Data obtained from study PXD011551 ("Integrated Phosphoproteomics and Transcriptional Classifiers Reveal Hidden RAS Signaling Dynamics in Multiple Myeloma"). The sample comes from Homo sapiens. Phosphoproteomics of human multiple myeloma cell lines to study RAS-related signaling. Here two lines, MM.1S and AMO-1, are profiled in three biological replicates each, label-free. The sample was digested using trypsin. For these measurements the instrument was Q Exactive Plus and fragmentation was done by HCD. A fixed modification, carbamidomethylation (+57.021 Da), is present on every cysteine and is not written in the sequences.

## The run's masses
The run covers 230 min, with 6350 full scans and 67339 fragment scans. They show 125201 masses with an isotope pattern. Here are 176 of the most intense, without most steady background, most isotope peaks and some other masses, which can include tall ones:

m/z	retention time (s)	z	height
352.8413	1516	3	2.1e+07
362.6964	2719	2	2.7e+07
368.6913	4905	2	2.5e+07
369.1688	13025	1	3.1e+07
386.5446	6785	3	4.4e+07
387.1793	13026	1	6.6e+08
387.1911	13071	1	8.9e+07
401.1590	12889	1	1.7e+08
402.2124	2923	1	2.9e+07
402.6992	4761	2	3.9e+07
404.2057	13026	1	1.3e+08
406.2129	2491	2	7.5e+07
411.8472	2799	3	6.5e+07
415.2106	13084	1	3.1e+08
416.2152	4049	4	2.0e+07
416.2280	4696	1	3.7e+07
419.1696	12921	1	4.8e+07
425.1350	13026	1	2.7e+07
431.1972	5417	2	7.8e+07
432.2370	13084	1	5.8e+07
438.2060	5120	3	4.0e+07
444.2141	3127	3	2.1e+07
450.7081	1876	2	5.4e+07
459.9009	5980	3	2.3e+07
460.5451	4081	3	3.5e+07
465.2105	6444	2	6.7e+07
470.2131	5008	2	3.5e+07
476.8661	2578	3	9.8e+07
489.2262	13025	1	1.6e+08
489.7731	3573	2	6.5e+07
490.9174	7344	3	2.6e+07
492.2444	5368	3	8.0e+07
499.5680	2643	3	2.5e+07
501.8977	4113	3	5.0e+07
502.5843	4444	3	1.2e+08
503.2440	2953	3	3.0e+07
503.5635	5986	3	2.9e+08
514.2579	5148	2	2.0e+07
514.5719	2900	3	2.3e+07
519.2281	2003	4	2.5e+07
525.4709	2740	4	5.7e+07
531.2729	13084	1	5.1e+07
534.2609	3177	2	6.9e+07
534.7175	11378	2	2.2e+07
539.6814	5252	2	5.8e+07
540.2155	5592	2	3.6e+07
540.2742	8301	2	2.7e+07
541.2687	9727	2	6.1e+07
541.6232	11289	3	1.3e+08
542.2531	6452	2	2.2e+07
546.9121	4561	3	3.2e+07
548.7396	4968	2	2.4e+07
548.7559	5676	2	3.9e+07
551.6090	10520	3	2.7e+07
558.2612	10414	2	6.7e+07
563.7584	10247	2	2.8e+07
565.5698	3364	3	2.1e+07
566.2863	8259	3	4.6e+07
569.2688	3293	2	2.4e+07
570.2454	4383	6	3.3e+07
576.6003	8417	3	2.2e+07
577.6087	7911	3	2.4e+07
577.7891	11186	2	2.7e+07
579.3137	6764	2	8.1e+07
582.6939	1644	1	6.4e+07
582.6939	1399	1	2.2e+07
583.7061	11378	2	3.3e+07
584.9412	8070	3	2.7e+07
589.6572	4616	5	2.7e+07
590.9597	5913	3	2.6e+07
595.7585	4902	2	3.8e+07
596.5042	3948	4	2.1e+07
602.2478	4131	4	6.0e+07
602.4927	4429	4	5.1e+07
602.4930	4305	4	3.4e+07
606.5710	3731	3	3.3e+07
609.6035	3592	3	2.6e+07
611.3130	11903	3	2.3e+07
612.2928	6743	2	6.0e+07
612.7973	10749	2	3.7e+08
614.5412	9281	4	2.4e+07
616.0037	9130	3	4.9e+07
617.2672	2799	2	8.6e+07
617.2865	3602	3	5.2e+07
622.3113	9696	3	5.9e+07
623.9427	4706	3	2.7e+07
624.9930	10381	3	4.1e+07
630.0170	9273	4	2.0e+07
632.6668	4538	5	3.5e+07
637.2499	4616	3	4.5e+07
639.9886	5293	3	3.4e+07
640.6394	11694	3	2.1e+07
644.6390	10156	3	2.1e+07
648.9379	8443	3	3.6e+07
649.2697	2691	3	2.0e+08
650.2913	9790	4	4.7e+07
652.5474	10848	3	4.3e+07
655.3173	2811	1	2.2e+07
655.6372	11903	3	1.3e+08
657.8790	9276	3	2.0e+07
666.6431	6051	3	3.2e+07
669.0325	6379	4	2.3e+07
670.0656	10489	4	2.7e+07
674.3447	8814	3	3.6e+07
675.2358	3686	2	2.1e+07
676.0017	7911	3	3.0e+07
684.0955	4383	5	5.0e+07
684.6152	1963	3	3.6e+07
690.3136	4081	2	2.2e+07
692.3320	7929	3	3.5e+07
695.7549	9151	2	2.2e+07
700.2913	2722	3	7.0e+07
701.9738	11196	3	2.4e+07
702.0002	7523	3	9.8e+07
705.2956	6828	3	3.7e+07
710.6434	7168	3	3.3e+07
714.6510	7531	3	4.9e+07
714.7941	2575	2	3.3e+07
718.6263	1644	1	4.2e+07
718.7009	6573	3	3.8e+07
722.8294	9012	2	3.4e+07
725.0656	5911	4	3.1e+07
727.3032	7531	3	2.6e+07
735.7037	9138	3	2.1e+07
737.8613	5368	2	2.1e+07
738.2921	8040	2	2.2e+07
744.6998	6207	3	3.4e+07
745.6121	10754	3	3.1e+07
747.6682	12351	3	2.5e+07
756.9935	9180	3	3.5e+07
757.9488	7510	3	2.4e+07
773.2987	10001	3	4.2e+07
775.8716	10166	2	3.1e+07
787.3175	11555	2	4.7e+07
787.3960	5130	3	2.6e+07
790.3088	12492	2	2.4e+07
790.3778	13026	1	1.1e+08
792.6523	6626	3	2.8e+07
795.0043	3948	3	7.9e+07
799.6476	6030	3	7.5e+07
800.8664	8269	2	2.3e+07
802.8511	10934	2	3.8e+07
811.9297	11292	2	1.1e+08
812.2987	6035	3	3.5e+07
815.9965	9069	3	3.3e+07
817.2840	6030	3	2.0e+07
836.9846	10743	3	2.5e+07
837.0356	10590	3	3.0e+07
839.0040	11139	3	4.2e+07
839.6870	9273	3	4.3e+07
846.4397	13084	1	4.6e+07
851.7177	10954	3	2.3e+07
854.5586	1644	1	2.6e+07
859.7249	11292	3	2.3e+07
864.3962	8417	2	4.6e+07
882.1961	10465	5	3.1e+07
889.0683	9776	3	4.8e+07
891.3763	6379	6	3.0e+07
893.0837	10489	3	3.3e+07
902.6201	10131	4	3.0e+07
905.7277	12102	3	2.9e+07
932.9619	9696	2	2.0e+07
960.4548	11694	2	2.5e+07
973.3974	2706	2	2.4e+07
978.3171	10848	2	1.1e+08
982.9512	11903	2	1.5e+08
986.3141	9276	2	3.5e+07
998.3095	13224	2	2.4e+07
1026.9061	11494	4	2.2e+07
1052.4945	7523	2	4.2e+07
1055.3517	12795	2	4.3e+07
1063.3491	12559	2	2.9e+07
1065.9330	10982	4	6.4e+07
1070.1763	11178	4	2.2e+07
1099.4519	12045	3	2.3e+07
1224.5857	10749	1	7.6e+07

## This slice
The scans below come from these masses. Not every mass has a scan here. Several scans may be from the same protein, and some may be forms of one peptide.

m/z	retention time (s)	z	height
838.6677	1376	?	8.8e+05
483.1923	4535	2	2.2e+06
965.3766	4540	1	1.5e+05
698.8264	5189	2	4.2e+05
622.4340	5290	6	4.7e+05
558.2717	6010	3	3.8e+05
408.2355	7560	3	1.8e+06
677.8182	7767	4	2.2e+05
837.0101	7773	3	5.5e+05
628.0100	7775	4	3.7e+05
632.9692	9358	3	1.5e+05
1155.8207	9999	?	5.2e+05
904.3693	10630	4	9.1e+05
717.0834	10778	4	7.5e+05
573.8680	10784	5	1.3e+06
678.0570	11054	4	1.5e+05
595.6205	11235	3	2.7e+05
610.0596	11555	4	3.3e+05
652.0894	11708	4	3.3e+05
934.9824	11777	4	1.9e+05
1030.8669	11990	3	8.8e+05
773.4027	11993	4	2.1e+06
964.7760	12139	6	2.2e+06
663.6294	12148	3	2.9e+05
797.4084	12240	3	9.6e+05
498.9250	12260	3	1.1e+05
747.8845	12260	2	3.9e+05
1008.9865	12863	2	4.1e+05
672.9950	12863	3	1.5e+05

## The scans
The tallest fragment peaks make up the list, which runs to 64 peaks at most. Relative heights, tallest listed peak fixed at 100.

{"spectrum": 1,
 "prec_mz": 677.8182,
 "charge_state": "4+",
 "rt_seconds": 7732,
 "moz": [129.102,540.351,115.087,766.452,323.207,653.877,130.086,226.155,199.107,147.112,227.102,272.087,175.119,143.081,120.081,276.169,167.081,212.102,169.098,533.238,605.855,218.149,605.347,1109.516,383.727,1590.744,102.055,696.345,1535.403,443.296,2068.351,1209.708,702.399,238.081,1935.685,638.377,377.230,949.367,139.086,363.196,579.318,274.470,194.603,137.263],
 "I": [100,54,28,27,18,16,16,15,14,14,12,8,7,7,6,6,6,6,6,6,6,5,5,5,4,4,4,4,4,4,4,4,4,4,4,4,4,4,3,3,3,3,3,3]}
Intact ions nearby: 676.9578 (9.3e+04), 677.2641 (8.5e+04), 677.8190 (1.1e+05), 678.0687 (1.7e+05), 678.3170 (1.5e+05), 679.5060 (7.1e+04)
Marked peaks: 147.112 [y(1) +K], 218.149 [y(2) +A], 443.296 [y(4) +PK], 540.351 [y(5) +P], 766.452 [y(7) +PE], 383.727 [y(7)^2], 1209.708 [y(11)], 605.347 [y(11)^2], 653.877 [y(12)^2 +P], 702.399 [y(13)^2 +P], 143.081 [b(2) +AA], 129.102 [y(1)-H2O], 130.086 [y(1)-NH3], 212.102 [b(3)-H3PO4], 115.087 [a(2)], 169.098 [int. PA], 199.107 [int. PE-CO], 226.155 [int. KP], 227.102 [int. PE], 276.169 [int. FK], 323.207 [int. PPK], 102.055 [imm. E], 120.081 [imm. F]
Ranked matches:
#1 AAS[Phospho]SDQLRDNS[Phospho]PPPAFKPEPPKAK (0.60)
#2 AASS[Phospho]DQLRDNS[Phospho]PPPAFKPEPPKAK (0.20)
#3 AAS[Phospho]S[Phospho]DQLRDNSPPPAFKPEPPKAK (0.05)
The doubt is over which residue is modified.

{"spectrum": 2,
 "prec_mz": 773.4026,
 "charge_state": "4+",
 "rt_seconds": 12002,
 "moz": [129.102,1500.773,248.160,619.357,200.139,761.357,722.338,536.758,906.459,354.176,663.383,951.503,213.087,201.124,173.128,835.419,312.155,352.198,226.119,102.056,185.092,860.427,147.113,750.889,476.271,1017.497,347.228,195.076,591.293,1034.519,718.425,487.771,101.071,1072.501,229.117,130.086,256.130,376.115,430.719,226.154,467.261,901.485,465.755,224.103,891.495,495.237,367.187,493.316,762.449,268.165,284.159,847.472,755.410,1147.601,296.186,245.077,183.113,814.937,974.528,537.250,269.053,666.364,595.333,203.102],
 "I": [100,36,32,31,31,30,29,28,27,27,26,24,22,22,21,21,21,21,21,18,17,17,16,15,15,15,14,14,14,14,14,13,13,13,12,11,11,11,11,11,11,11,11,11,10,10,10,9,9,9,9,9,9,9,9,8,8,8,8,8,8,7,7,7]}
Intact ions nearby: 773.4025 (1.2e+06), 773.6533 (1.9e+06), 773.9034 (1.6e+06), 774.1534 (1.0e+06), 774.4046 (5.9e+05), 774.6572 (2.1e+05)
Marked peaks: 147.113 [y(1) +K], 248.160 [y(2) +T], 347.228 [y(3) +V], 476.271 [y(4) +E], 591.293 [y(5) +D], 722.338 [y(6) +M], 835.419 [y(7) +L], 906.459 [y(8) +A], 1034.519 [y(9) +Q], 1147.601 [y(10) +I], 1500.773 [y(13) +PQQ], 750.889 [y(13)^2], 814.937 [y(14)^2 +K], 951.503 [y(17)^2 +TTA], 269.053 [b(2) +TS[Phospho]], 761.357 [b(7)], 860.427 [b(8) +V], 430.719 [b(8)^2], 495.237 [b(9)^2 +E], 129.102 [y(1)-H2O], 130.086 [y(1)-NH3], 1017.497 [y(9)-NH3], 663.383 [b(7)-H3PO4], 762.449 [b(8)-H3PO4], 891.495 [b(9)-H3PO4], 1072.501 [b(10)-H2O], 536.758 [b(10)-H2O^2], 537.250 [b(10)-NH3^2], 173.128 [int. TV-CO], 183.113 [int. TV-H2O], 185.092 [int. TT-H2O], 200.139 [int. AK], 201.124 [int. TV], 203.102 [int. TT], 226.119 [int. PQ], 226.154 [int. PK], 229.117 [int. VE], 245.077 [int. DE], 268.165 [int. PAV], 354.176 [int. PQQ], 376.115 [int. MDE], 467.261 [int. PQQI], 493.316 [int. PKPAV], 101.071 [imm. Q], 102.056 [imm. E]
Ranked matches:
#1 TS[Phospho]PKPAVVETVTTAKPQQIQALMDEVTK (0.90)
#2 T[Phospho]SPKPAVVETVTTAKPQQIQALMDEVTK (0.05)
The doubt is over which residue is modified.

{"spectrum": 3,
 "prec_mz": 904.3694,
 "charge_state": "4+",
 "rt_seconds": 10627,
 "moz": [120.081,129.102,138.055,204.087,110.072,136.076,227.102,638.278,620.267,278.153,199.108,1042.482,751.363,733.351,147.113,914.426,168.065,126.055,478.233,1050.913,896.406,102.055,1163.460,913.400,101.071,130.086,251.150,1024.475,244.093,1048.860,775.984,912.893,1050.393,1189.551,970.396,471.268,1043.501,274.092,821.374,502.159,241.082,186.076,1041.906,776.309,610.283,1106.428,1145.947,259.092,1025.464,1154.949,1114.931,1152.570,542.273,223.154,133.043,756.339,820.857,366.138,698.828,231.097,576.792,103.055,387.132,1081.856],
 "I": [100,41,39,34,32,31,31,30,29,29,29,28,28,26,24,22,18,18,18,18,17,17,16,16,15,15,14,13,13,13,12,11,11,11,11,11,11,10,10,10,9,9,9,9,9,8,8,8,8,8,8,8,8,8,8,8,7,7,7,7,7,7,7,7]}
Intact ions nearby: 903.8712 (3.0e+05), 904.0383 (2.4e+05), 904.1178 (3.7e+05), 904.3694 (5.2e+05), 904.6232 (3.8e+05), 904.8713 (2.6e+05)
Marked peaks: 147.113 [y(1) +K], 278.153 [y(2) +M], 478.233 [y(4) +AE], 576.792 [y(9)^2], 698.828 [y(11)^2 +ED], 756.339 [y(12)^2 +D], 820.857 [y(13)^2 +E], 259.092 [b(2) +EE], 638.278 [b(5) +EIH], 751.363 [b(6) +I], 914.426 [b(7) +Y], 1042.482 [b(8) +Q], 1189.551 [b(9) +F], 129.102 [y(1)-H2O], 130.086 [y(1)-NH3], 912.893 [y(15)-H3PO4^2], 970.396 [y(16)-H3PO4^2], 1114.931 [y(18)-H3PO4^2], 1163.460 [y(19)-H3PO4^2], 241.082 [b(2)-H2O], 620.267 [b(5)-H2O], 733.351 [b(6)-H2O], 896.406 [b(7)-H2O], 1024.475 [b(8)-H2O], 1025.464 [b(8)-NH3], 102.055 [a(1)], 231.097 [a(2)], 610.283 [a(5)], 199.108 [int. PE-CO], 223.154 [int. IH-CO], 227.102 [int. PE], 244.093 [int. QD], 251.150 [int. IH], 387.132 [int. PEC], 502.159 [int. PECD], 542.273 [int. HIYQ], 101.071 [imm. Q], 110.072 [imm. H], 120.081 [imm. F], 133.043 [imm. C(cam)], 136.076 [imm. Y], 913.400 [y(15)-H3PO4^2 iso1]
Ranked matches:
#1 EEEIHIYQFPECDS[Phospho]DEDEDFKRQDAEMK picked at isotope +2 (0.99)

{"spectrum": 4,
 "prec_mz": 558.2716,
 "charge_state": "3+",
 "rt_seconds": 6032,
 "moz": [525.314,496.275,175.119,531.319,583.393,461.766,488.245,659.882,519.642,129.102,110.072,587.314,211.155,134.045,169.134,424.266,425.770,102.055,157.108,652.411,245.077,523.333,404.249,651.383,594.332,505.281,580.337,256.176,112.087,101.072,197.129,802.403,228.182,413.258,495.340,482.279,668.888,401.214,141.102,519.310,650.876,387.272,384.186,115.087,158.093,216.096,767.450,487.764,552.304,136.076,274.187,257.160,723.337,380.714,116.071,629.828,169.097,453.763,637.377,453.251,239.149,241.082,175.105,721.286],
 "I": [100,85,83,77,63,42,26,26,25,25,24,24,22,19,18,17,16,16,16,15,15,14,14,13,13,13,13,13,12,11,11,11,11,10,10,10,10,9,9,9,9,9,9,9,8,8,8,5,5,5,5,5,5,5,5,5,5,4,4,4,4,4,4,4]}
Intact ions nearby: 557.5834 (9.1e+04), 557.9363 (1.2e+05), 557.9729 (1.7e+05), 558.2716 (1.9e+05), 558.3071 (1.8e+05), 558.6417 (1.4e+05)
Marked peaks: 175.119 [y(1) +R], 401.214 [y(3) +PE], 488.245 [y(4) +S], 587.314 [y(5) +V], 802.403 [y(7) +SQ], 157.108 [y(1)-H2O], 158.093 [y(1)-NH3], 384.186 [y(3)-NH3], 101.072 [imm. Q], 102.055 [imm. E], 112.087 [imm. R-NH3]
Ranked matches:
#1 KTSSVSS[Phospho]ISQVSPER picked at isotope +1 (0.30)
#2 KTSSVS[Phospho]SISQVSPER picked at isotope +1 (0.20)
#3 KTSS[Phospho]VSSISQVSPER picked at isotope +1 (0.15)
#4 KTS[Phospho]SVSSISQVSPER picked at isotope +1 (0.05)
The doubt is over which residue is modified.

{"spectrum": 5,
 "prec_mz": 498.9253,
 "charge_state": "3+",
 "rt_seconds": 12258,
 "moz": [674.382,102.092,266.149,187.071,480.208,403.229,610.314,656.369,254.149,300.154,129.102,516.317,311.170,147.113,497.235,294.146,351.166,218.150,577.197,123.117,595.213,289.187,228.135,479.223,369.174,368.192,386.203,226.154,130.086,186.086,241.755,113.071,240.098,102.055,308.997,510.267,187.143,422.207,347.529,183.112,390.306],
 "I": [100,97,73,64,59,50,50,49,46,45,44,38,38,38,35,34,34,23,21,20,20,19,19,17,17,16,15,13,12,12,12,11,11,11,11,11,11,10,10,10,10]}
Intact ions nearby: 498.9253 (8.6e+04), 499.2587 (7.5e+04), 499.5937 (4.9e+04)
Marked peaks: 147.113 [y(1) +K], 218.150 [y(2) +A], 289.187 [y(3) +A], 403.229 [y(4) +N], 516.317 [y(5) +L], 674.382 [y(7) +GT], 595.213 [b(5)], 129.102 [y(1)-H2O], 130.086 [y(1)-NH3], 386.203 [y(4)-NH3], 656.369 [y(7)-H2O], 311.170 [b(3)-H3PO4], 368.192 [b(4)-H3PO4], 497.235 [b(5)-H3PO4], 577.197 [b(5)-H2O], 610.314 [b(6)-H3PO4], 186.086 [int. NA], 187.071 [int. GE], 228.135 [int. LN], 300.154 [int. LGE], 102.055 [imm. E]
Ranked matches:
#1 QS[Phospho]LGELIGTLNAAK (0.99)

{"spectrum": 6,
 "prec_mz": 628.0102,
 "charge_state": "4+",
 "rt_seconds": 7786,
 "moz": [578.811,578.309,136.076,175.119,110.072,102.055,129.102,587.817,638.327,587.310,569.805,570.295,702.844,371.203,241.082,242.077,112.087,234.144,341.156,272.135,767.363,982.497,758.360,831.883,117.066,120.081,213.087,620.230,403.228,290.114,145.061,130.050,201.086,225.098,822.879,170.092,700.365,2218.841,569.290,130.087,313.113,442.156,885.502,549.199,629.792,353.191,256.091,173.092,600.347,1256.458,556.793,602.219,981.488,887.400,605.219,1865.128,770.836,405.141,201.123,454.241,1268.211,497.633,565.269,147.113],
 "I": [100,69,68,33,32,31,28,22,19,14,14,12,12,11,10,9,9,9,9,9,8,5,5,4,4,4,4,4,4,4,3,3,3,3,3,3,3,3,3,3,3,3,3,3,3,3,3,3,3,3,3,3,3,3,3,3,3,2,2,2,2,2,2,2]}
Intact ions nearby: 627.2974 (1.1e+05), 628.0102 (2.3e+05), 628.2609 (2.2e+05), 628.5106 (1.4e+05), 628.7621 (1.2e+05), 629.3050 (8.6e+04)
Marked peaks: 147.113 [y(1) +K], 234.144 [y(2) +S], 371.203 [y(3) +H], 700.365 [y(6) +LSE], 556.793 [y(9)^2 +RQQ], 638.327 [y(10)^2 +Y], 702.844 [y(11)^2 +E], 767.363 [y(12)^2 +E], 831.883 [y(13)^2 +E], 145.061 [b(2) +GS], 129.102 [y(1)-H2O], 130.087 [y(1)-NH3], 353.191 [y(3)-H2O], 758.360 [y(12)-H2O^2], 822.879 [y(13)-H2O^2], 887.400 [y(14)-H2O^2], 290.114 [b(3)-H2O], 549.199 [b(6)-H3PO4], 620.230 [b(7)-H3PO4], 117.066 [a(2)], 102.055 [imm. E], 110.072 [imm. H], 112.087 [imm. R-NH3], 136.076 [imm. Y]
Ranked matches:
#1 GSYGS[Phospho]DAEEEEYRQQLSEHSK (0.85)
#2 GS[Phospho]YGSDAEEEEYRQQLSEHSK (0.10)
The doubt is over which residue is modified.

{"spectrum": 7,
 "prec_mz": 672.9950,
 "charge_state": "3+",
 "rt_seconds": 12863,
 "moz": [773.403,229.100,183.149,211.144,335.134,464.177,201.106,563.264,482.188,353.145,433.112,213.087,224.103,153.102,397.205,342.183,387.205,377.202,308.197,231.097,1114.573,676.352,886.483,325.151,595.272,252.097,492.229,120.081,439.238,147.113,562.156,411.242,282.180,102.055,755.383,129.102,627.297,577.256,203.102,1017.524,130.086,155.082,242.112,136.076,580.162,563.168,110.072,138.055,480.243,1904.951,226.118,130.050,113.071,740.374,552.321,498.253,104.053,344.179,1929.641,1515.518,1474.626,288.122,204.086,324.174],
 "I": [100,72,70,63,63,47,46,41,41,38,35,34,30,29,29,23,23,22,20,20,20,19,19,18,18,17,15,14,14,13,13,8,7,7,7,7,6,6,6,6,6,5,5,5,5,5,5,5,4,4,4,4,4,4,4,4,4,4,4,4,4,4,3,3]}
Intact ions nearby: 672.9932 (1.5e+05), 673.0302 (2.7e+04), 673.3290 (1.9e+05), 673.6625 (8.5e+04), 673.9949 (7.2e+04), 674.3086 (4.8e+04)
Marked peaks: 147.113 [y(1) +K], 377.202 [y(3) +TE], 492.229 [y(4) +D], 563.264 [y(5) +A], 676.352 [y(6) +L], 773.403 [y(7) +P], 387.205 [y(7)^2], 886.483 [y(8) +L], 1017.524 [y(9) +M], 1114.573 [y(10) +P], 580.162 [b(5)], 129.102 [y(1)-H2O], 130.086 [y(1)-NH3], 755.383 [y(7)-H2O], 252.097 [b(3)-H3PO4], 353.145 [b(4)-H3PO4], 433.112 [b(4)-H2O], 482.188 [b(5)-H3PO4], 562.156 [b(5)-H2O], 595.272 [b(6)-H3PO4], 282.180 [int. PLA], 308.197 [int. PLP], 342.183 [int. LPM], 344.179 [int. TEI], 397.205 [int. PLAD], 439.238 [int. PLPM], 498.253 [int. PLADT], 552.321 [int. PLPML], 627.297 [int. PLADTE], 102.055 [imm. E], 104.053 [imm. M]
Ranked matches:
#1 [Gln->pyro-Glu]-QS[Phospho]ATEIPLPMLPLADTEK (0.95)

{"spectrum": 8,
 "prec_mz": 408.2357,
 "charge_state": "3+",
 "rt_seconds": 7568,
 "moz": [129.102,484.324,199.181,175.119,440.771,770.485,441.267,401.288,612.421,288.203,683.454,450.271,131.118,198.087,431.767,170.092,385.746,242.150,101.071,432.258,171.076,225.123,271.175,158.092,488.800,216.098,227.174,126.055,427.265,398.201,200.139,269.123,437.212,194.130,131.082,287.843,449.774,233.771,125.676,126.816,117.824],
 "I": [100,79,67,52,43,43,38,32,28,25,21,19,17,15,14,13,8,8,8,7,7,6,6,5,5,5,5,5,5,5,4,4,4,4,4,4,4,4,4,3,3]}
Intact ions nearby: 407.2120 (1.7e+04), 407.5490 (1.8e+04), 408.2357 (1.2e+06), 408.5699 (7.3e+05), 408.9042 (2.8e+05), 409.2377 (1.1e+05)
Marked peaks: nothing assigned
Ranked matches: unknown

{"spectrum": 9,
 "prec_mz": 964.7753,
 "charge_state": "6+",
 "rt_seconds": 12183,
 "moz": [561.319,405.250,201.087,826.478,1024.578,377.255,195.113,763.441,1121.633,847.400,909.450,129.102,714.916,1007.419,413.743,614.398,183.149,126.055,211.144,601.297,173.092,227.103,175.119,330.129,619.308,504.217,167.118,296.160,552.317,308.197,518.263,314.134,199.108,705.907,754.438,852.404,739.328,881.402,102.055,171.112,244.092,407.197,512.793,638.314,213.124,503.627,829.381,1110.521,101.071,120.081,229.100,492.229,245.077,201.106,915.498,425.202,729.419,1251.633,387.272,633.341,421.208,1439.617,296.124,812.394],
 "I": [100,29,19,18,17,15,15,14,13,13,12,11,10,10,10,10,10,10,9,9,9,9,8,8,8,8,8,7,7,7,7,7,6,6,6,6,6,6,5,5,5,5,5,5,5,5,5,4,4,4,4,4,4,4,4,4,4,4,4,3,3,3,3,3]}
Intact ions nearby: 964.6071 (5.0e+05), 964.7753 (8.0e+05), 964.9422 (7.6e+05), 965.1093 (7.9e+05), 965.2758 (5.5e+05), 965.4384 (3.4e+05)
Marked peaks: nothing assigned
Ranked matches: unidentified

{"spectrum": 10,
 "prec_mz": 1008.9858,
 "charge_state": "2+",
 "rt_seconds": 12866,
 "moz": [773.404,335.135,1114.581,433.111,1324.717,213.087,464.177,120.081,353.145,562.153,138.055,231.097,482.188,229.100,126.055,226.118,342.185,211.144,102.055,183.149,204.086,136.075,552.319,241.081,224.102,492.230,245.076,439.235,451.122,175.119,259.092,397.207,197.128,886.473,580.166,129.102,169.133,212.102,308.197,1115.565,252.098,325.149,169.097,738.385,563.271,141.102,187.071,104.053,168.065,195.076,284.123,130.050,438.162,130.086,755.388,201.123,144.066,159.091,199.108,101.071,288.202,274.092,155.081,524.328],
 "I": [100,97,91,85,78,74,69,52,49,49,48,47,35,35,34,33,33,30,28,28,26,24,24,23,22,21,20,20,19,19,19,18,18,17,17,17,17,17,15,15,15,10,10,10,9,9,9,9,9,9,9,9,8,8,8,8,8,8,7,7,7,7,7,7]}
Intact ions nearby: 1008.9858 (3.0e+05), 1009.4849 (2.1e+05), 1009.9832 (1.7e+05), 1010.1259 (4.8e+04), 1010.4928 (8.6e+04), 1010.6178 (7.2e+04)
Same neutral mass as scan 7, at another charge and at about the same time. The peaks in common include scan 7's b(5), y(4), y(5), y(7) and y(10).
Marked peaks: 492.230 [y(4)], 563.271 [y(5) +A], 773.404 [y(7) +PL], 1114.581 [y(10) +PML], 1324.717 [y(12) +PL], 451.122 [b(4)], 580.166 [b(5) +E], 129.102 [y(1)-H2O], 130.086 [y(1)-NH3], 755.388 [y(7)-H2O], 252.098 [b(3)-H3PO4], 353.145 [b(4)-H3PO4], 433.111 [b(4)-H2O], 482.188 [b(5)-H3PO4], 562.153 [b(5)-H2O], 308.197 [int. PLP], 342.185 [int. LPM], 397.207 [int. PLAD], 439.235 [int. PLPM], 552.319 [int. PLPML], 101.071 [imm. Q], 102.055 [imm. E], 104.053 [imm. M]
Ranked matches:
#1 [Gln->pyro-Glu]-QS[Phospho]ATEIPLPMLPLADTEK (0.95)

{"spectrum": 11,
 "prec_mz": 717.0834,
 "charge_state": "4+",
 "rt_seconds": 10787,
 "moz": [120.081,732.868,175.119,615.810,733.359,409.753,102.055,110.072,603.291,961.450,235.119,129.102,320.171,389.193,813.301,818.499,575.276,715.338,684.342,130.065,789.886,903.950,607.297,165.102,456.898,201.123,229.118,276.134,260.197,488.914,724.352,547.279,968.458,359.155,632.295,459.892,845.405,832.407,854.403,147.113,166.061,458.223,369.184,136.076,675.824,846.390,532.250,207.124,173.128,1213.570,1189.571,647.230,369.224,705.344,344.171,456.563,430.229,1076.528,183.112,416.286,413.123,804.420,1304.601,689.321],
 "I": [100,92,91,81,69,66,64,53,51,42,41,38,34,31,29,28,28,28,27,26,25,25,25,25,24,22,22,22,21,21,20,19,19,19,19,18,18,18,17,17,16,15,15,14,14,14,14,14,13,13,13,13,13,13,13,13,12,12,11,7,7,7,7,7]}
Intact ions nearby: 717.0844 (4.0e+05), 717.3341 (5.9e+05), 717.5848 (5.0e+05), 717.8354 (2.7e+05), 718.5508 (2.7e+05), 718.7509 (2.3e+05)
Marked peaks: 175.119 [y(1) +R], 818.499 [y(6)], 409.753 [y(6)^2], 547.279 [y(8)^2 +CD], 615.810 [y(9)^2 +H], 684.342 [y(10)^2 +H], 456.563 [y(10)^3], 732.868 [y(11)^2 +P], 488.914 [y(11)^3], 789.886 [y(12)^2 +N], 854.403 [y(13)^2 +E], 903.950 [y(14)^2 +V], 968.458 [y(15)^2 +E], 320.171 [b(2) +RY], 1076.528 [y(8)-NH3], 607.297 [y(9)-NH3^2], 675.824 [y(10)-NH3^2], 724.352 [y(11)-NH3^2], 845.405 [y(13)-H2O^2], 389.193 [b(3)-H3PO4], 575.276 [b(4)-H3PO4], 632.295 [b(5)-H3PO4], 813.301 [b(6)-H2O], 832.407 [b(7)-H3PO4], 961.450 [b(8)-H3PO4], 1189.571 [b(10)-H3PO4], 173.128 [int. TV-CO], 183.112 [int. TV-H2O], 201.123 [int. TV], 207.124 [int. PH-CO], 229.118 [int. VE], 235.119 [int. PH], 413.123 [int. HCD], 102.055 [imm. E], 110.072 [imm. H], 120.081 [imm. F], 136.076 [imm. Y]
Ranked matches:
#1 RYS[Phospho]WGTVEVENPHHCDFLNLRR (0.99)

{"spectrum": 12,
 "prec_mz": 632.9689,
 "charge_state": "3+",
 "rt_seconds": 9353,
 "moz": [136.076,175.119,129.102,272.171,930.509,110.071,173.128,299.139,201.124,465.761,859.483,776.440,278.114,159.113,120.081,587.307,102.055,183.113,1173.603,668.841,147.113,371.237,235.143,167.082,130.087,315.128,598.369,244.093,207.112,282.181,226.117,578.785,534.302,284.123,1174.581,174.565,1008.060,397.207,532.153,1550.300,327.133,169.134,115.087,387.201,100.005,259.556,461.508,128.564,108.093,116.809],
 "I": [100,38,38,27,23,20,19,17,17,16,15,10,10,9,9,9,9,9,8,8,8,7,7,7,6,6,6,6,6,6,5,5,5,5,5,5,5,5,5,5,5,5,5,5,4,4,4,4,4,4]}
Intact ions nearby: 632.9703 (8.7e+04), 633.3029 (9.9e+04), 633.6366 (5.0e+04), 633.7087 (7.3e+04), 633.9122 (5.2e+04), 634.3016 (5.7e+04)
Marked peaks: 175.119 [y(1) +R], 272.171 [y(2) +P], 371.237 [y(3) +V], 534.302 [y(4) +Y], 776.440 [y(7) +GGK], 201.124 [b(2) +IS], 859.483 [y(8)-H3PO4], 930.509 [y(9)-H3PO4], 465.761 [y(9)-H3PO4^2], 1173.603 [y(11)-H3PO4], 587.307 [y(11)-H3PO4^2], 668.841 [y(12)-H3PO4^2], 183.113 [b(2)-H2O], 282.181 [b(3)-H2O], 173.128 [a(2)], 244.093 [int. NE], 278.114 [int. YN], 299.139 [int. YY-CO], 315.128 [int. NEA], 327.133 [int. YY], 102.055 [imm. E], 136.076 [imm. Y]
Ranked matches:
#1 ISVYYNEAT[Phospho]GGKYVPR (0.99)

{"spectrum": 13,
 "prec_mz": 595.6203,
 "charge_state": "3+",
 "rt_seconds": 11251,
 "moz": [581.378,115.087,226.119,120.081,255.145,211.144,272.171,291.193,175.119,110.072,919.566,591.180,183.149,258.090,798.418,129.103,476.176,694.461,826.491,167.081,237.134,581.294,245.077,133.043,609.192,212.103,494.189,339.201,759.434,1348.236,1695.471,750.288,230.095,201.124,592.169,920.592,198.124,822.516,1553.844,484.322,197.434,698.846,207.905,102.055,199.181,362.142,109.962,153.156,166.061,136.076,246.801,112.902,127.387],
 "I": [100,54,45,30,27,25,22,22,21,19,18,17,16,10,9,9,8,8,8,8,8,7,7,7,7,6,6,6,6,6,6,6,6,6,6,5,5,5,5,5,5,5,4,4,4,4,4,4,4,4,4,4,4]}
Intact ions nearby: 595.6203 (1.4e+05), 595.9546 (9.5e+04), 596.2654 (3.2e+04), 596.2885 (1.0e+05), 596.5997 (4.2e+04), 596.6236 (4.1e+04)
Marked peaks: 175.119 [y(1) +R], 272.171 [y(2) +P], 484.322 [y(4) +LV], 581.378 [y(5) +P], 291.193 [y(5)^2], 694.461 [y(6) +L], 822.516 [y(7) +Q], 919.566 [y(8) +P], 609.192 [b(5)], 255.145 [y(2)-NH3], 212.103 [b(2)-H2O], 591.180 [b(5)-H2O], 592.169 [b(5)-NH3], 183.149 [int. LP-CO], 198.124 [int. PQ-CO], 211.144 [int. LP], 226.119 [int. PQ], 230.095 [int. PC-CO], 258.090 [int. PC], 339.201 [int. PQL], 133.043 [imm. C(cam)]
Ranked matches:
#1 QTS[Phospho]PDPCPQLPLVPR (0.75)
#2 QT[Phospho]SPDPCPQLPLVPR (0.20)
The doubt is over which residue is modified.

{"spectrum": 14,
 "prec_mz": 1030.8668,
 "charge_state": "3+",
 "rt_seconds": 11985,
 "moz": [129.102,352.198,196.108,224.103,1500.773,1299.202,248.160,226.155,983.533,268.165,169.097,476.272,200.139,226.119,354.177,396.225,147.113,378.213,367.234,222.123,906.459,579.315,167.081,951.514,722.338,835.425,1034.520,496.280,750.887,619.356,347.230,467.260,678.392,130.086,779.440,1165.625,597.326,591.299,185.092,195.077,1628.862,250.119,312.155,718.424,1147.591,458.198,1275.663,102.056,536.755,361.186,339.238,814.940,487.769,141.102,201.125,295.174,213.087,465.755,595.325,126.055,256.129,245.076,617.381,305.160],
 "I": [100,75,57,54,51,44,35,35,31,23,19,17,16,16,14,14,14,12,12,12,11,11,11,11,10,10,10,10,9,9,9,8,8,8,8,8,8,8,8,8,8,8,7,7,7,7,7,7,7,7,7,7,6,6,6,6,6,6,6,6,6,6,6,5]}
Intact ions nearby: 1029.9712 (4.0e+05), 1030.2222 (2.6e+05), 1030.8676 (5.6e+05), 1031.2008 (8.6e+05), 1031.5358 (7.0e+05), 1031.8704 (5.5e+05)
Same neutral mass as scan 2, at another charge and at about the same time. Shared peaks include that scan's y(7), y(8), y(9), y(10), y(13), y(13)^2, y(14)^2 and y(17)^2.
Marked peaks: 147.113 [y(1) +K], 248.160 [y(2) +T], 347.230 [y(3) +V], 476.272 [y(4) +E], 591.299 [y(5) +D], 722.338 [y(6) +M], 835.425 [y(7) +L], 906.459 [y(8) +A], 1034.520 [y(9) +Q], 1147.591 [y(10) +I], 1275.663 [y(11) +Q], 1500.773 [y(13) +PQ], 750.887 [y(13)^2], 1628.862 [y(14) +K], 814.940 [y(14)^2], 951.514 [y(17)^2 +TTA], 1165.625 [y(21)^2], 1299.202 [y(24)^2 +PAV], 129.102 [y(1)-H2O], 130.086 [y(1)-NH3], 396.225 [b(4)-H3PO4], 536.755 [b(10)-H2O^2], 268.165 [int. PAV], 354.177 [int. PQQ], 367.234 [int. PAVV], 467.260 [int. PQQI], 496.280 [int. PAVVE], 597.326 [int. PAVVET], 102.056 [imm. E]
Ranked matches:
#1 TS[Phospho]PKPAVVETVTTAKPQQIQALMDEVTK (0.60)
#2 T[Phospho]SPKPAVVETVTTAKPQQIQALMDEVTK (0.40)
The doubt is over which residue is modified.

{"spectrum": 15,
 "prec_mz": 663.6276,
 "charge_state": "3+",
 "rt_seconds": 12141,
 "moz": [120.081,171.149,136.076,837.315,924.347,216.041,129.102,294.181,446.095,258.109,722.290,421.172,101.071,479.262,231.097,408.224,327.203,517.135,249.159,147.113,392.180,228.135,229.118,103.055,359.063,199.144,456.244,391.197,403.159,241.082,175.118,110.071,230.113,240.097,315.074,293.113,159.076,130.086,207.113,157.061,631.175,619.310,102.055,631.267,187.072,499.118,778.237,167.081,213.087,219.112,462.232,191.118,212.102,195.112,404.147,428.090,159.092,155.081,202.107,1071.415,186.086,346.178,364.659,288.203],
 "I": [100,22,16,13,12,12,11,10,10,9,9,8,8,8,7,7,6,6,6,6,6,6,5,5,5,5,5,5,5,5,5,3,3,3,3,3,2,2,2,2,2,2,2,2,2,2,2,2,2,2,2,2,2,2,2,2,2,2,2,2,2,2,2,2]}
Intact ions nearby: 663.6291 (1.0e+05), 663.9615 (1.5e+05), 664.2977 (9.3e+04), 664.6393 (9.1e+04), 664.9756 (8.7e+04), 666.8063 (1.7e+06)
Marked peaks: 147.113 [y(1) +K], 294.181 [y(2) +F], 408.224 [y(3) +N], 479.262 [y(4) +A], 722.290 [y(5) +Y[Phospho]], 837.315 [y(6) +D], 924.347 [y(7) +S], 1071.415 [y(8) +F], 199.144 [b(2) +VV], 327.203 [b(3) +Q], 456.244 [b(4) +E], 619.310 [b(5) +Y], 129.102 [y(1)-H2O], 130.086 [y(1)-NH3], 391.197 [y(3)-NH3], 462.232 [y(4)-NH3], 171.149 [a(2)], 159.076 [int. DA-CO], 186.086 [int. AN], 187.072 [int. DA], 191.118 [int. AF-CO], 219.112 [int. AF], 228.135 [int. VQ], 229.118 [int. ID], 230.113 [int. QE-CO], 240.097 [int. QE-H2O], 258.109 [int. QE], 293.113 [int. EY], 315.074 [int. Y[Phospho]A], 359.063 [int. DY[Phospho]], 392.180 [int. YID], 403.159 [int. QEY-H2O], 421.172 [int. QEY], 446.095 [int. SDY[Phospho]], 517.135 [int. SDY[Phospho]A], 101.071 [imm. Q], 102.055 [imm. E], 120.081 [imm. F], 136.076 [imm. Y], 216.041 [imm. Y(ph)]
Ranked matches:
#1 VVQEYIDAFSDY[Phospho]ANFK (0.99)

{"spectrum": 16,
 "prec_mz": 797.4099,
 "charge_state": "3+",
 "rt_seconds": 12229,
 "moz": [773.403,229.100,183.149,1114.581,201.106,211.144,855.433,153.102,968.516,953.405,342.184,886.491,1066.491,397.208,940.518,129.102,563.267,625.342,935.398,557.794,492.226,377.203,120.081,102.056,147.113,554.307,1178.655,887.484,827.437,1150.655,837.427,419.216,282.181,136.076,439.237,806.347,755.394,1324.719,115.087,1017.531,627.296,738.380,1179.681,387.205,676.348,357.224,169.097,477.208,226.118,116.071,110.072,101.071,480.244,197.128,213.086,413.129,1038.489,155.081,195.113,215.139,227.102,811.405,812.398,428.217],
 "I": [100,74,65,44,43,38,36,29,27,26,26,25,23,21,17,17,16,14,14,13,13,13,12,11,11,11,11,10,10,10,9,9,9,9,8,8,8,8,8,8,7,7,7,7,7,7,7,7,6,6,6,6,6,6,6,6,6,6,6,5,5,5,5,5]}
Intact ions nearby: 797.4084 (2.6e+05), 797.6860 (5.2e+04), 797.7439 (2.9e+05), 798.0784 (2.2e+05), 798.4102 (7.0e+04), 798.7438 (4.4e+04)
Against scan 7, this peptide measures about 373.24 Da heavier. Shared peaks include scan 7's y(4), y(5), y(6), y(7), y(7)^2, y(8), y(9) and y(10). Moved by the same mass: scan 7's b(5) to 953.405 (b(8) here).
Marked peaks: 147.113 [y(1) +K], 377.203 [y(3) +TE], 492.226 [y(4) +D], 563.267 [y(5) +A], 676.348 [y(6) +L], 773.403 [y(7) +P], 387.205 [y(7)^2], 886.491 [y(8) +L], 1017.531 [y(9) +M], 1114.581 [y(10) +P], 557.794 [y(10)^2], 1324.719 [y(12) +PL], 357.224 [b(3) +LSR], 953.405 [b(8)], 477.208 [b(8)^2], 1066.491 [b(9) +I], 129.102 [y(1)-H2O], 755.394 [y(7)-H2O], 554.307 [b(5)-H3PO4], 625.342 [b(6)-H3PO4], 855.433 [b(8)-H3PO4], 935.398 [b(8)-H2O], 428.217 [b(8)-H3PO4^2], 968.516 [b(9)-H3PO4], 1178.655 [b(11)-H3PO4], 183.149 [int. IP-CO], 201.106 [int. PM-CO], 211.144 [int. IP], 229.100 [int. PM], 282.181 [int. PLA], 342.184 [int. LPM], 397.208 [int. PLAD], 439.237 [int. PLPM], 627.296 [int. PLADTE], 101.071 [imm. Q], 102.056 [imm. E]
Ranked matches:
#1 LSRQS[Phospho]ATEIPLPMLPLADTEK (0.85)
#2 LS[Phospho]RQSATEIPLPMLPLADTEK (0.10)
The doubt is over which residue is modified.

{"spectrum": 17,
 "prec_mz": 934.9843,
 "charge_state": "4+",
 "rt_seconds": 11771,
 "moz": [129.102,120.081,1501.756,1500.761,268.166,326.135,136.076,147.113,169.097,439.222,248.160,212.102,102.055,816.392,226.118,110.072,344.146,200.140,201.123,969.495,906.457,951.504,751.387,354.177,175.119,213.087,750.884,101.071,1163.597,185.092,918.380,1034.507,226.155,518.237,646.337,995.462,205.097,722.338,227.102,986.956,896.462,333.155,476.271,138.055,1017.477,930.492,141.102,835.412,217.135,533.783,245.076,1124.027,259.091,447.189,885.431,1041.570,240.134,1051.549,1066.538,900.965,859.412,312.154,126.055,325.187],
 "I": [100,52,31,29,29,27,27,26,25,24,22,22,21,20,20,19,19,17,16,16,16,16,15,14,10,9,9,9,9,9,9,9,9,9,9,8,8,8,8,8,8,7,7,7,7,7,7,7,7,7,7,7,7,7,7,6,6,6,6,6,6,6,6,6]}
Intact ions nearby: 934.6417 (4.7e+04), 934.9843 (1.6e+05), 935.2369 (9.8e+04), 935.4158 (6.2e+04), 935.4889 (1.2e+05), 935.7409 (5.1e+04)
Marked peaks: 147.113 [y(1) +K], 248.160 [y(2) +T], 476.271 [y(4) +EV], 722.338 [y(6) +MD], 835.412 [y(7) +L], 906.457 [y(8) +A], 1034.507 [y(9) +Q], 1500.761 [y(13)], 750.884 [y(13)^2], 900.965 [y(16)^2 +TAK], 951.504 [y(17)^2 +T], 1051.549 [y(19)^2 +TV], 205.097 [b(2) +FG], 518.237 [b(6)], 646.337 [b(7) +K], 1163.597 [b(33)^3], 129.102 [y(1)-H2O], 1017.477 [y(9)-NH3], 816.392 [b(9)-H3PO4], 859.412 [b(17)-H2O^2], 930.492 [parent-NH3^4], 268.166 [int. PAV], 326.135 [int. DEV-H2O], 344.146 [int. DEV], 354.177 [int. PQQ], 101.071 [imm. Q], 102.055 [imm. E], 120.081 [imm. F], 751.387 [y(13)^2 iso1], 1501.756 [y(13) iso1]
Ranked matches:
#1 FGGGQAKTS[Phospho]PKPAVVETVTTAKPQQIQALMDEVTK picked at isotope +1 (0.75)
#2 FGGGQAKT[Phospho]SPKPAVVETVTTAKPQQIQALMDEVTK picked at isotope +1 (0.10)
The doubt is over which residue is modified.

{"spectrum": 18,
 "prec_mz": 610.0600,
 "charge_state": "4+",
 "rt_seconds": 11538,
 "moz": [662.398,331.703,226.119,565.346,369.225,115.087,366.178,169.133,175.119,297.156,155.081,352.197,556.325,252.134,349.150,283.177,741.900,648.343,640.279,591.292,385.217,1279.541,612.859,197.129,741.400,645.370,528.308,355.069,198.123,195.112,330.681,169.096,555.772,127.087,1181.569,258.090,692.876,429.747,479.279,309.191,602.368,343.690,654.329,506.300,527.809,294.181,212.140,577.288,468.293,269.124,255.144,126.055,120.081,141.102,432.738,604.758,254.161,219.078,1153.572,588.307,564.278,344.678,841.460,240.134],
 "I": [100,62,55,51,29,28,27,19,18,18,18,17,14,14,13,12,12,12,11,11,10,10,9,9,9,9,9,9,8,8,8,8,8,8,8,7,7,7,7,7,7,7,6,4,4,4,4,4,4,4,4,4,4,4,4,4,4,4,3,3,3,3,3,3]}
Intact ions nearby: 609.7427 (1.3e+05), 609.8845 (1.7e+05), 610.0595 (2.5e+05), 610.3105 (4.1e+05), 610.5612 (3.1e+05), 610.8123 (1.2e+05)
Marked peaks: 175.119 [y(1) +R], 369.225 [y(3) +PP], 468.293 [y(4) +V], 565.346 [y(5) +P], 283.177 [y(5)^2], 662.398 [y(6) +P], 331.703 [y(6)^2], 385.217 [b(3) +VER], 604.758 [b(10)^2], 1279.541 [b(11) +A], 640.279 [b(11)^2], 254.161 [y(2)-H2O], 255.144 [y(2)-NH3], 352.197 [y(3)-NH3], 645.370 [y(6)-NH3], 648.343 [b(6)-H3PO4], 555.772 [b(10)-H3PO4^2], 1181.569 [b(11)-H3PO4], 591.292 [b(11)-H3PO4^2], 141.102 [int. AP-CO], 169.096 [int. AP], 169.133 [int. PV-CO], 195.112 [int. PP], 197.129 [int. PV], 198.123 [int. PQ-CO], 219.078 [int. SM], 226.119 [int. PQ], 294.181 [int. PPV], 297.156 [int. APQ], 120.081 [imm. F]
Ranked matches:
#1 VERPPS[Phospho]PFSMAPQASLPPVPPR (0.70)
#2 VERPPSPFS[Phospho]MAPQASLPPVPPR (0.20)
The doubt is over which residue is modified.

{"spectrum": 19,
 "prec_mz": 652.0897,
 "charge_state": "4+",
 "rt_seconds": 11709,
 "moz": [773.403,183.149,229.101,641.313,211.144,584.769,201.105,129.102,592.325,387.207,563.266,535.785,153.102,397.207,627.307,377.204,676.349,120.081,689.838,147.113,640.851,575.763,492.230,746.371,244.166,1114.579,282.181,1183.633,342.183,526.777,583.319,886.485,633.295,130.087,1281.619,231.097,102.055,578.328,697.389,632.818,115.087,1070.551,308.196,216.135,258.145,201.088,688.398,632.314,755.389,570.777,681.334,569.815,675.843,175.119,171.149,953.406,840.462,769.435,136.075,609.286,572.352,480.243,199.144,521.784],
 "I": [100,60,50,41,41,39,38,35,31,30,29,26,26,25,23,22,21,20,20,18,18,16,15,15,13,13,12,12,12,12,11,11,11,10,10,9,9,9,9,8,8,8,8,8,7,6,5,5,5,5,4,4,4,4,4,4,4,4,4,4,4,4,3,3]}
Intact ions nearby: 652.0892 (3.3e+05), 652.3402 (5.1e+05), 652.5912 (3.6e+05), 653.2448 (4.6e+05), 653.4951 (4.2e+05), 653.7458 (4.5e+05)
Compared with scan 16, the neutral mass is about 215.12 Da heavier. Shared peaks include scan 16's y(3), y(4), y(5), y(6), y(7), y(7)^2, y(8) and y(10). Moved by the same mass, divided by the ion's charge: that scan's b(3) to 572.352 (b(5) here), b(8)^2 to 584.769 (b(10)^2 here), b(9) to 1281.619 (b(11) here).
Marked peaks: 147.113 [y(1) +K], 377.204 [y(3) +TE], 492.230 [y(4) +D], 563.266 [y(5) +A], 676.349 [y(6) +L], 773.403 [y(7) +P], 387.207 [y(7)^2], 886.485 [y(8) +L], 1114.579 [y(10) +PM], 216.135 [b(2) +SK], 572.352 [b(5) +LSR], 584.769 [b(10)^2], 1281.619 [b(11) +I], 641.313 [b(11)^2], 689.838 [b(12)^2 +P], 129.102 [y(1)-H2O], 130.087 [y(1)-NH3], 258.145 [y(2)-H2O], 755.389 [y(7)-H2O], 769.435 [b(7)-H3PO4], 840.462 [b(8)-H3PO4], 1070.551 [b(10)-H3PO4], 535.785 [b(10)-H3PO4^2], 575.763 [b(10)-H2O^2], 1183.633 [b(11)-H3PO4], 592.325 [b(11)-H3PO4^2], 632.314 [b(11)-H2O^2], 640.851 [b(12)-H3PO4^2], 697.389 [b(13)-H3PO4^2], 183.149 [int. IP-CO], 201.105 [int. PM-CO], 211.144 [int. IP], 229.101 [int. PM], 231.097 [int. TE], 282.181 [int. PLA], 308.196 [int. PLP], 342.183 [int. LPM], 397.207 [int. PLAD], 102.055 [imm. E]
Ranked matches:
#1 SKLSRQS[Phospho]ATEIPLPMLPLADTEK (0.70)
#2 SKLSRQSAT[Phospho]EIPLPMLPLADTEK (0.15)
#3 SKLS[Phospho]RQSATEIPLPMLPLADTEK (0.15)
The doubt is over which residue is modified.

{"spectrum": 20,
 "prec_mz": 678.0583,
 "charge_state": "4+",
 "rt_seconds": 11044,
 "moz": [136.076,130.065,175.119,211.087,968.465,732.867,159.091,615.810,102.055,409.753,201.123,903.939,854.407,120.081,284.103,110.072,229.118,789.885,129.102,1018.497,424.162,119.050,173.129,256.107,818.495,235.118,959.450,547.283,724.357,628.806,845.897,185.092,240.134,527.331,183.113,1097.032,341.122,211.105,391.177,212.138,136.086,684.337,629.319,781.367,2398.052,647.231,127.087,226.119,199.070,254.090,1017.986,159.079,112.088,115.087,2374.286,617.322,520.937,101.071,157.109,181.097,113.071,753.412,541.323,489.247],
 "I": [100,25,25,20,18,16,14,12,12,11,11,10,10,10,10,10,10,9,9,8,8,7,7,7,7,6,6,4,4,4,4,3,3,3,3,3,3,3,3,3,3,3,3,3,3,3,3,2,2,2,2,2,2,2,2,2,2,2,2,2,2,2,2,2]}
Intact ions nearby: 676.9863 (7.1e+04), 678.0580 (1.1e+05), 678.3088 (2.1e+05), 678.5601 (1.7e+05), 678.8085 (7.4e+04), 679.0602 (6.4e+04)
Against scan 11, the neutral mass is about 156.10 Da lighter. Shared peaks include scan 11's y(8)^2, y(9)^2, y(10)^2, y(11)^2, y(12)^2, y(13)^2, y(14)^2 and y(15)^2.
Marked peaks: 175.119 [y(1) +R], 818.495 [y(6)], 409.753 [y(6)^2], 547.283 [y(8)^2 +CD], 615.810 [y(9)^2 +H], 684.337 [y(10)^2 +H], 732.867 [y(11)^2 +P], 789.885 [y(12)^2 +N], 854.407 [y(13)^2 +E], 903.939 [y(14)^2 +V], 968.465 [y(15)^2 +E], 1017.986 [y(16)^2 +V], 1097.032 [y(18)^2 +GT], 157.109 [y(1)-H2O], 541.323 [y(4)-NH3], 724.357 [y(11)-NH3^2], 781.367 [y(12)-NH3^2], 845.897 [y(13)-NH3^2], 959.450 [y(15)-H2O^2], 173.129 [int. TV-CO], 183.113 [int. TV-H2O], 201.123 [int. TV], 211.105 [int. VE-H2O], 229.118 [int. VE], 235.118 [int. PH], 647.231 [int. PHHCD], 102.055 [imm. E], 110.072 [imm. H], 112.088 [imm. R-NH3], 120.081 [imm. F], 136.076 [imm. Y], 159.091 [imm. W]
Ranked matches:
#1 YS[Phospho]WGTVEVENPHHCDFLNLRR (0.70)
#2 Y[Phospho]SWGTVEVENPHHCDFLNLRR (0.25)
The doubt is over which residue is modified.

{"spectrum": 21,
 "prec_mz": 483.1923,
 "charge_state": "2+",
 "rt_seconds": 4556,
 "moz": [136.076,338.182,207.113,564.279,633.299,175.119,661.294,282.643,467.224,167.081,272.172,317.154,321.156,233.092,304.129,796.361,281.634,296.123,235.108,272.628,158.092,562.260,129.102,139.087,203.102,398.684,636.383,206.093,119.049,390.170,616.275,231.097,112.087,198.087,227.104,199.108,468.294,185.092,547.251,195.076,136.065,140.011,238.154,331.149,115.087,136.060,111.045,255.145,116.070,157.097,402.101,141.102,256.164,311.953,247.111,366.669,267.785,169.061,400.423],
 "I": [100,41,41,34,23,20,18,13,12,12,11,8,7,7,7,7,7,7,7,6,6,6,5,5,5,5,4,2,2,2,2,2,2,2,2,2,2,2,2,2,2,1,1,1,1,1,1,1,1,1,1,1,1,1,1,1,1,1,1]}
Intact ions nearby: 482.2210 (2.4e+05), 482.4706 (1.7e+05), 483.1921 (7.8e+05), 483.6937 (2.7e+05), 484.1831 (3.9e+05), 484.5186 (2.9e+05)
Marked peaks: 175.119 [y(1) +R], 338.182 [y(2) +Y], 467.224 [y(3) +E], 564.279 [y(4) +P], 282.643 [y(4)^2], 235.108 [b(2) +AY], 158.092 [y(1)-NH3], 321.156 [y(2)-NH3], 547.251 [y(4)-NH3], 633.299 [y(5)-H3PO4], 317.154 [y(5)-H3PO4^2], 796.361 [y(6)-H3PO4], 398.684 [y(6)-H3PO4^2], 304.129 [b(3)-H3PO4], 207.113 [a(2)], 199.108 [int. PE-CO], 227.104 [int. PE], 112.087 [imm. R-NH3], 136.076 [imm. Y]
Ranked matches:
#1 AYS[Phospho]PEYR (0.99)

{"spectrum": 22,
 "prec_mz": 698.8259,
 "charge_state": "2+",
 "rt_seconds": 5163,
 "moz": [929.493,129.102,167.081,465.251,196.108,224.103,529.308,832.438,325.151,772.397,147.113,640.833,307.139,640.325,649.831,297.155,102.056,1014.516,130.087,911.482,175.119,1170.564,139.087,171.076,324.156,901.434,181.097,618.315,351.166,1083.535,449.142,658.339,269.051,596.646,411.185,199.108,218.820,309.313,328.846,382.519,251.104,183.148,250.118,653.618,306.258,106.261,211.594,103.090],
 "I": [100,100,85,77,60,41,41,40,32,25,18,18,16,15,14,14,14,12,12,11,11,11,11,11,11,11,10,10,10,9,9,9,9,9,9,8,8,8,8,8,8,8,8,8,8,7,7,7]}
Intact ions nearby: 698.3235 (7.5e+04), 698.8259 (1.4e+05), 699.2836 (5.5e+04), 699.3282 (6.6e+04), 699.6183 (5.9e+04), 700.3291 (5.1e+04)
Marked peaks: 175.119 [y(1) +R], 529.308 [y(5)], 658.339 [y(6) +E], 772.397 [y(7) +N], 901.434 [y(8) +E], 1014.516 [y(9) +L], 1083.535 [y(10)-H3PO4], 1170.564 [y(11)-H3PO4], 199.108 [b(2)-NH3], 649.831 [parent-H3PO4^2], 102.056 [imm. E]
Ranked matches:
#1 KSS[Phospho]LENEPSLGR (0.90)
#2 KS[Phospho]SLENEPSLGR (0.05)
The doubt is over which residue is modified.

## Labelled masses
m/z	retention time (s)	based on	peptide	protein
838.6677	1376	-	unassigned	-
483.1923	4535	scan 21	AYS[Phospho]PEYR	TJP2
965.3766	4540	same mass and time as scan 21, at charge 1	AYS[Phospho]PEYR	TJP2
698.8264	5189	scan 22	KSS[Phospho]LENEPSLGR (site uncertain)	ESCO2
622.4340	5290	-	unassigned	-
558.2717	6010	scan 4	KTSSVSS[Phospho]ISQVSPER picked at isotope +1 (only a guess)	PI4KA, if the peptide is right
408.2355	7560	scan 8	unassigned	-
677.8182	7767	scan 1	AAS[Phospho]SDQLRDNS[Phospho]PPPAFKPEPPKAK (site uncertain)	TJP2
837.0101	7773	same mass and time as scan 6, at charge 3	GSYGS[Phospho]DAEEEEYRQQLSEHSK (site uncertain)	TJP2
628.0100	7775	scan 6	GSYGS[Phospho]DAEEEEYRQQLSEHSK (site uncertain)	TJP2
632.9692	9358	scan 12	ISVYYNEAT[Phospho]GGKYVPR	TUBB
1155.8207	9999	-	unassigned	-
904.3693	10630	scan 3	EEEIHIYQFPECDS[Phospho]DEDEDFKRQDAEMK picked at isotope +2	SEPTIN1
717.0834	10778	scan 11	RYS[Phospho]WGTVEVENPHHCDFLNLRR	SEPTIN1
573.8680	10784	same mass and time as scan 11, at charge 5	RYS[Phospho]WGTVEVENPHHCDFLNLRR	SEPTIN1
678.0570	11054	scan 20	YS[Phospho]WGTVEVENPHHCDFLNLRR (site uncertain)	SEPTIN1
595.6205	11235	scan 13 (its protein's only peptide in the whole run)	QTS[Phospho]PDPCPQLPLVPR (site uncertain)	ZC3H12A (rests on one peptide)
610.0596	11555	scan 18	VERPPS[Phospho]PFSMAPQASLPPVPPR (site uncertain)	CBL
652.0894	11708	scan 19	SKLSRQS[Phospho]ATEIPLPMLPLADTEK (site uncertain)	SEPTIN1
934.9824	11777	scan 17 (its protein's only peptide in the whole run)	FGGGQAKTS[Phospho]PKPAVVETVTTAKPQQIQALMDEVTK picked at isotope +1 (site uncertain)	MARS1 (rests on one peptide)
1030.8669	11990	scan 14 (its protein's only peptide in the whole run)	TS[Phospho]PKPAVVETVTTAKPQQIQALMDEVTK (site uncertain)	MARS1 (rests on one peptide)
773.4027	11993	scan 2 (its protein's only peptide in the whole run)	TS[Phospho]PKPAVVETVTTAKPQQIQALMDEVTK (site uncertain)	MARS1 (rests on one peptide)
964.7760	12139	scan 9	unassigned	-
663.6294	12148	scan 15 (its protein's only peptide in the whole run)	VVQEYIDAFSDY[Phospho]ANFK	PTPRA (rests on one peptide)
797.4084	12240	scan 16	LSRQS[Phospho]ATEIPLPMLPLADTEK (site uncertain)	SEPTIN1
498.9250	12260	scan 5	QS[Phospho]LGELIGTLNAAK	TPI1
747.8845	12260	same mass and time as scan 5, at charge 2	QS[Phospho]LGELIGTLNAAK	TPI1
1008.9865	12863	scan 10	[Gln->pyro-Glu]-QS[Phospho]ATEIPLPMLPLADTEK	SEPTIN1
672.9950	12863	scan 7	[Gln->pyro-Glu]-QS[Phospho]ATEIPLPMLPLADTEK	SEPTIN1

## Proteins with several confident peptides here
- Scans 1, 6 and 21: 3 peptides of Tight junction protein 2 (TJP2, Q9UDY2). These scans cover residues 264-270, 976-999 and 1155-1175 of its 1190 residues.
- Scans 2, 14 and 17: 2 peptides of Methionine--tRNA ligase, cytoplasmic (MARS1, P56192). These scans cover residues 817-851 of its 900 residues.
- Scans 3, 7, 10, 11, 16, 19 and 20: 6 peptides of Septin-1 (SEPTIN1, Q8WYJ6). These scans cover residues 198-225, 251-272 and 314-336 of its 372 residues.